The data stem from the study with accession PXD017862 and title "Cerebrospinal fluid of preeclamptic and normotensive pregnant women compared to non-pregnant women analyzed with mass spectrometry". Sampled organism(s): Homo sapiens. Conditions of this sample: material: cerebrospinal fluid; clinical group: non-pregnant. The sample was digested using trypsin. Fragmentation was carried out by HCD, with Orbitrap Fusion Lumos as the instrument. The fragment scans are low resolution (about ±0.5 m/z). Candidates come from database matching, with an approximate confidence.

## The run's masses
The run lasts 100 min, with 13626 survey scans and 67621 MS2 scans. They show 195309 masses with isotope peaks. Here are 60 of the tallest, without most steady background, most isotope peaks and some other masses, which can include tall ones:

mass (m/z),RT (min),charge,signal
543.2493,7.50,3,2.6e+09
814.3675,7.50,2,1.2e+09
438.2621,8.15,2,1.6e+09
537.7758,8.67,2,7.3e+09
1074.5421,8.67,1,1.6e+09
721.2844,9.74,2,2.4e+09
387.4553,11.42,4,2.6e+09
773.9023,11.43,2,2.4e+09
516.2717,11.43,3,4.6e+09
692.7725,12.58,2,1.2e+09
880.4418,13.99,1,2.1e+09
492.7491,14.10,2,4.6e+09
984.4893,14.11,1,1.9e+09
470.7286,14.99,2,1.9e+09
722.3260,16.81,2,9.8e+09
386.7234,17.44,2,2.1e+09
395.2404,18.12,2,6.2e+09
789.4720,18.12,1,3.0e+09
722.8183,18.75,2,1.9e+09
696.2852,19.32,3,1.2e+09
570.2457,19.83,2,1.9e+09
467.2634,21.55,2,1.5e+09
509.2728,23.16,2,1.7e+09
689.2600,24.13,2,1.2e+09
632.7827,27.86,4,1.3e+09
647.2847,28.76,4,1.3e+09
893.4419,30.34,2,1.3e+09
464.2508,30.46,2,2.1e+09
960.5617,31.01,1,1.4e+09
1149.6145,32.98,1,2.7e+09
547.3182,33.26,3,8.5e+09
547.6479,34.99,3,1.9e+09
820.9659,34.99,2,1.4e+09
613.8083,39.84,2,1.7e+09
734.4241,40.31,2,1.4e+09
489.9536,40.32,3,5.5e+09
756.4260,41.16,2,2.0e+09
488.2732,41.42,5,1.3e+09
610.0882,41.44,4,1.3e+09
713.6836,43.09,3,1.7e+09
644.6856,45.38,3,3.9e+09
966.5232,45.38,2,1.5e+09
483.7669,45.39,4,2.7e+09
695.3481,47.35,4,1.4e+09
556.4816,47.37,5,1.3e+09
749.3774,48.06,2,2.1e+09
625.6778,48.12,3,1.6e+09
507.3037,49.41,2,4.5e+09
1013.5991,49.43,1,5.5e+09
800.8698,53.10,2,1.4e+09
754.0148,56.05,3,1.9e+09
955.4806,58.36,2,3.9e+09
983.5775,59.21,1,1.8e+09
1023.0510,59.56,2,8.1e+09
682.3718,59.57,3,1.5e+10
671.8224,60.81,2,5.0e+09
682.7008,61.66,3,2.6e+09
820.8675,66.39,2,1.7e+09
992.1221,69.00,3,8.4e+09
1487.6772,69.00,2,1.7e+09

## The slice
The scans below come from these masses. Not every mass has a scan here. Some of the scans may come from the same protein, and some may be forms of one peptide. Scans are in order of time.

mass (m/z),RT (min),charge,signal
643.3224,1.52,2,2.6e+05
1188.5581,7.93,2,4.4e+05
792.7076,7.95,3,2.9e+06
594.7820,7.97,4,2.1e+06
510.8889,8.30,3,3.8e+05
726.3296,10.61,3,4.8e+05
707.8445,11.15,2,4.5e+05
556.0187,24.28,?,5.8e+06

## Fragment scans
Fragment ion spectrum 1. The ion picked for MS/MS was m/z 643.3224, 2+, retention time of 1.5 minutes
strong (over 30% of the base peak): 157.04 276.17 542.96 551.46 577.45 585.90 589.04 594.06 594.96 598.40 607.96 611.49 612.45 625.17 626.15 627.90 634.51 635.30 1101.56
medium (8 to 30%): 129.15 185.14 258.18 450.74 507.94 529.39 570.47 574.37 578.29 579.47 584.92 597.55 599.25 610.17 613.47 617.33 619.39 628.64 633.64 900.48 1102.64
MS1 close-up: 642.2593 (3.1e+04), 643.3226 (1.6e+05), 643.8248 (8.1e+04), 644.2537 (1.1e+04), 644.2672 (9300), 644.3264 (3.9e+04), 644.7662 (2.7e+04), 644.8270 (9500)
What each peak is:
129.15: y1-H2O
157.04: a2
185.14: b2
258.18: y2-H2O
276.17: y2
450.74: y7^2
507.94: y8^2
551.46: y9^2
570.47: b10^2
607.96: y10^2
617.33: y5-H2O
634.51: precursor-H2O^2
900.48: y7
1101.56: y9
1102.64: y9 iso1
Proposed peptide: AISNHKETEEK
Estimated probability: 99%
From: SPARC-like protein 1 (SPARCL1, Q14515)

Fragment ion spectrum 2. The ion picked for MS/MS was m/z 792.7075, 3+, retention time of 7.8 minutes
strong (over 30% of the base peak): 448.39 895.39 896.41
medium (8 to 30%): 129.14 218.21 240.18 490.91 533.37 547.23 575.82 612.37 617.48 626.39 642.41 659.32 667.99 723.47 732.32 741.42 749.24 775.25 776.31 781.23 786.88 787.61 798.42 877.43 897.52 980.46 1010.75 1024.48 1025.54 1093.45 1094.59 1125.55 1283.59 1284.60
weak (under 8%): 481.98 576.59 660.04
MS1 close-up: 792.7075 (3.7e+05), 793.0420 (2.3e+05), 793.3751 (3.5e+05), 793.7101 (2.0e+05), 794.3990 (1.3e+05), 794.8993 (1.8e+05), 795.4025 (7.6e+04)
What each peak is:
129.14: y1-H2O
218.21: y2
240.18: b2-H2O
448.39: y8^2
481.98: b8-H2O^2
490.91: b8^2
547.23: b9^2 or y15^3
575.82: b10^2
612.37: y5
617.48: b11-H2O^2
626.39: b11^2
642.41: y12^2
732.32: b13-H2O^2
741.42: y6
786.88: precursor-H2O^3
798.42: y7
877.43: y16^2 or y8-H2O
895.39: y8
896.41: y8 iso1
980.46: b8
1010.75: y18^2
1024.48: y9
1093.45: b9
1125.55: y10
1283.59: y12
1284.60: y12 iso1
Proposed peptide: EKVHENENIGTTEPGEHQEAK
Estimated probability: 99%
From: SPARC-like protein 1 (SPARCL1, Q14515)

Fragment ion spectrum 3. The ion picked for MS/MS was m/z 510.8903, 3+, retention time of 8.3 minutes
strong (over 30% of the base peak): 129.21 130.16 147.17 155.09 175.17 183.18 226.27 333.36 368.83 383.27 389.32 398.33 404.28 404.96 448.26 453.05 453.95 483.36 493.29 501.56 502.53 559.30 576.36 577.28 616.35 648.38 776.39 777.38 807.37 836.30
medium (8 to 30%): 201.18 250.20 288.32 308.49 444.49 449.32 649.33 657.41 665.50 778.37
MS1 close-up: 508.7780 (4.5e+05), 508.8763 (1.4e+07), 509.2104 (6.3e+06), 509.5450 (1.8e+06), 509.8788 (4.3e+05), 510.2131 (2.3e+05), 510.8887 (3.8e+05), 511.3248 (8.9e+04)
What each peak is:
175.17: y1
201.18: b2
288.32: y2
404.28: y6^2
444.49: y10^3
448.26: y3
449.32: y3 iso1
559.30: y4-H2O
665.50: y10^2
807.37: y6
Proposed peptide: EAEEHQETQ[+0.9840]C[+57.0215]LR
Estimated probability: 65%
Next best: EAEEHQETQC[+57.0215]LR as its M+1 isotope (prob. 15%); EAEEHQ[+0.9840]ETQC[+57.0215]LR (prob. 15%)
From: Retinoic acid receptor responder protein 2 (RARRES2, Q99969)

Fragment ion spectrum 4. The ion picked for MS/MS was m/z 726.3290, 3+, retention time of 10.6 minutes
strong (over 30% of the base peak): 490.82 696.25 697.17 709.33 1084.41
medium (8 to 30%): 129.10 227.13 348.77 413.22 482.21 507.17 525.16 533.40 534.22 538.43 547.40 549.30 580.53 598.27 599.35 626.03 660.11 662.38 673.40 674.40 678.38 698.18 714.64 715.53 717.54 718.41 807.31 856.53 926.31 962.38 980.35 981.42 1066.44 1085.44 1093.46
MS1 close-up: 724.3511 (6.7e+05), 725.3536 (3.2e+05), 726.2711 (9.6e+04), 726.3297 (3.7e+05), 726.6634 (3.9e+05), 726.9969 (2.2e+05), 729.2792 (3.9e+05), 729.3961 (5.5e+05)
Against scan 2, this peptide measures about 199.14 Da lighter. The peaks in common include scan 2's b8, b8^2 and b9. Shifted by that mass, divided by the ion's charge: scan 2's y5 to 413.22 (y3 here), y8 to 696.25 (y6 here), y8^2 to 348.77 (y6^2 here), y10 to 926.31 (y8 here), y12 to 1084.41 (y10 here).
What each peak is:
348.77: y6^2
413.22: y3
490.82: b8^2
525.16: y4-NH3
538.43: b9-H2O^2
547.40: b9^2
599.35: y5 or y11^2
696.25: y6
697.17: y6 iso1
709.33: a6
807.31: y7-H2O
926.31: y8
962.38: b8-H2O
980.35: b8
981.42: b8 iso1
1084.41: y10
1085.44: y10 iso1
1093.46: b9
Proposed peptide: EKVHENENIGTTEPGEHQE
Estimated probability: 90%
From: SPARC-like protein 1 (SPARCL1, Q14515)

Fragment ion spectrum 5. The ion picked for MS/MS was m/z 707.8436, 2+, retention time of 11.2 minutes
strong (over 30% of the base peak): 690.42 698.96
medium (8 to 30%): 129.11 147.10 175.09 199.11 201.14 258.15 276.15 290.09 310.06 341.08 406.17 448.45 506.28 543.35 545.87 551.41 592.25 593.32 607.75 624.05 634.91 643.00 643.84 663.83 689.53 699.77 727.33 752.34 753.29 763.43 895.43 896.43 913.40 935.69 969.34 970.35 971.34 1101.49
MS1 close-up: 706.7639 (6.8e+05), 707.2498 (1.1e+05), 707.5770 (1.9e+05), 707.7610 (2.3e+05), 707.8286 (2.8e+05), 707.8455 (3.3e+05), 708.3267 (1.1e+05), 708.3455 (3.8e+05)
Relative to scan 1, the neutral mass is about 129.04 Da heavier. The peaks in common include scan 1's y2, y9, y9^2 and y10^2.
What each peak is:
129.11: y1-H2O
147.10: y1
201.14: b2
258.15: y2-H2O
276.15: y2
506.28: y4
551.41: y9^2
607.75: y10^2
698.96: precursor-H2O^2
763.43: y6
1101.49: y9
Proposed peptide: EAISNHKETEEK
Estimated probability: 99%
From: SPARC-like protein 1 (SPARCL1, Q14515)

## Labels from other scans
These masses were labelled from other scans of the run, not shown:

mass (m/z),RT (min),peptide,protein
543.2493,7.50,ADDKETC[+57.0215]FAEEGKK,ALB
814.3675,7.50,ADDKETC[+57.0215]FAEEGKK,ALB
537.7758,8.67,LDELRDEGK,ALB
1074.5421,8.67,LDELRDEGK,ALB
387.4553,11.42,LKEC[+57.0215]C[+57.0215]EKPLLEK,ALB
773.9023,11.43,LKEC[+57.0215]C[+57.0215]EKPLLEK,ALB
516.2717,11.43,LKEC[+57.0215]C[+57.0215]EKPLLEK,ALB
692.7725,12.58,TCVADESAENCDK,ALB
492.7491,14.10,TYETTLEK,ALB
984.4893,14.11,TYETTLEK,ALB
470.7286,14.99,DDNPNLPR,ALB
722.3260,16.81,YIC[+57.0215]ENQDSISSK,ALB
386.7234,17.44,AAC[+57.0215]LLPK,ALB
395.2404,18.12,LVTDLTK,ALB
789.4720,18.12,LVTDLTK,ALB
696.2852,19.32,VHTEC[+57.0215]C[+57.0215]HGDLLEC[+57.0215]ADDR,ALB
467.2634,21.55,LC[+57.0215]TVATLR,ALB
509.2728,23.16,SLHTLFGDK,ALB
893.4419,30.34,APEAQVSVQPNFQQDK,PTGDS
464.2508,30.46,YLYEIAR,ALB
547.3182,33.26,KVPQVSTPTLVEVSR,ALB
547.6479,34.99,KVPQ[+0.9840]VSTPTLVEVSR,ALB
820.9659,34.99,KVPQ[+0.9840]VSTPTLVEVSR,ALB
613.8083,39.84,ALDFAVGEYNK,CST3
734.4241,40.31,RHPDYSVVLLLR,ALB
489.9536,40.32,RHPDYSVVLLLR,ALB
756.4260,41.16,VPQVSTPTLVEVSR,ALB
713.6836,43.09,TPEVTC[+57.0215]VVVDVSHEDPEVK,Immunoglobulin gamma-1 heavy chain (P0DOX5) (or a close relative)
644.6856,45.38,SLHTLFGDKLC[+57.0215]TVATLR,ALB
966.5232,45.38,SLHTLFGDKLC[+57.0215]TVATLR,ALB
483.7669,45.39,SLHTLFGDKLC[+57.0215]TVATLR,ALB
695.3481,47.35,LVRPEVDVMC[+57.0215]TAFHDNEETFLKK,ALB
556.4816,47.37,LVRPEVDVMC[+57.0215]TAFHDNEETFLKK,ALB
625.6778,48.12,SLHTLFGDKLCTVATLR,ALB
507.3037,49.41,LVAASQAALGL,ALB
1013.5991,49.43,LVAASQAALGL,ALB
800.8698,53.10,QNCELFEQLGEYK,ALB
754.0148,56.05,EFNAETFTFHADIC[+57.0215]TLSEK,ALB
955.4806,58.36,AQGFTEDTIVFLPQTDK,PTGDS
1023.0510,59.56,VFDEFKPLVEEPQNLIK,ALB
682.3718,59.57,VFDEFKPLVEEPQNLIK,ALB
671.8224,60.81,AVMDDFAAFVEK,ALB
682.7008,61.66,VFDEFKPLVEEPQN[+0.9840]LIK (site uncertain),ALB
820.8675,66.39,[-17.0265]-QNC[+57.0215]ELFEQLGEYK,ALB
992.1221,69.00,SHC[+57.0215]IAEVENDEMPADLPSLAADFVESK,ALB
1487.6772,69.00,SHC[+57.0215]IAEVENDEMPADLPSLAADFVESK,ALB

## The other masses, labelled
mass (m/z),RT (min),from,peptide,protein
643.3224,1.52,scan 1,AISNHKETEEK,SPARCL1
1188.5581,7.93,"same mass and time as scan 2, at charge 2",EKVHENENIGTTEPGEHQEAK,SPARCL1
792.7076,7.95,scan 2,EKVHENENIGTTEPGEHQEAK,SPARCL1
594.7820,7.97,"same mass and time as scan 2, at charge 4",EKVHENENIGTTEPGEHQEAK,SPARCL1
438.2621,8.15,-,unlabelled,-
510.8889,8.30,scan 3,EAEEHQETQ[+0.9840]C[+57.0215]LR (modification uncertain),RARRES2
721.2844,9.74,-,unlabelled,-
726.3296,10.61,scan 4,EKVHENENIGTTEPGEHQE,SPARCL1
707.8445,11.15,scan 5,EAISNHKETEEK,SPARCL1
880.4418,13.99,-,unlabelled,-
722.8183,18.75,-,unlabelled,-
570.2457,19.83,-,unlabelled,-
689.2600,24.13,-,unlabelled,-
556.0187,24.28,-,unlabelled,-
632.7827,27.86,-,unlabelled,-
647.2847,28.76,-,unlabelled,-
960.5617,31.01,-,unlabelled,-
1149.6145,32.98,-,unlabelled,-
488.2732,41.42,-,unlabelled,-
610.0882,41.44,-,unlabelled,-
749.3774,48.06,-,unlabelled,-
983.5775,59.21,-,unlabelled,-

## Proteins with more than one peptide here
- Scans 1, 2, 4 and 5: 4 peptides of SPARC-like protein 1 (SPARCL1, Q14515). These scans cover residues 303-314 and 388-408 of its 664 residues.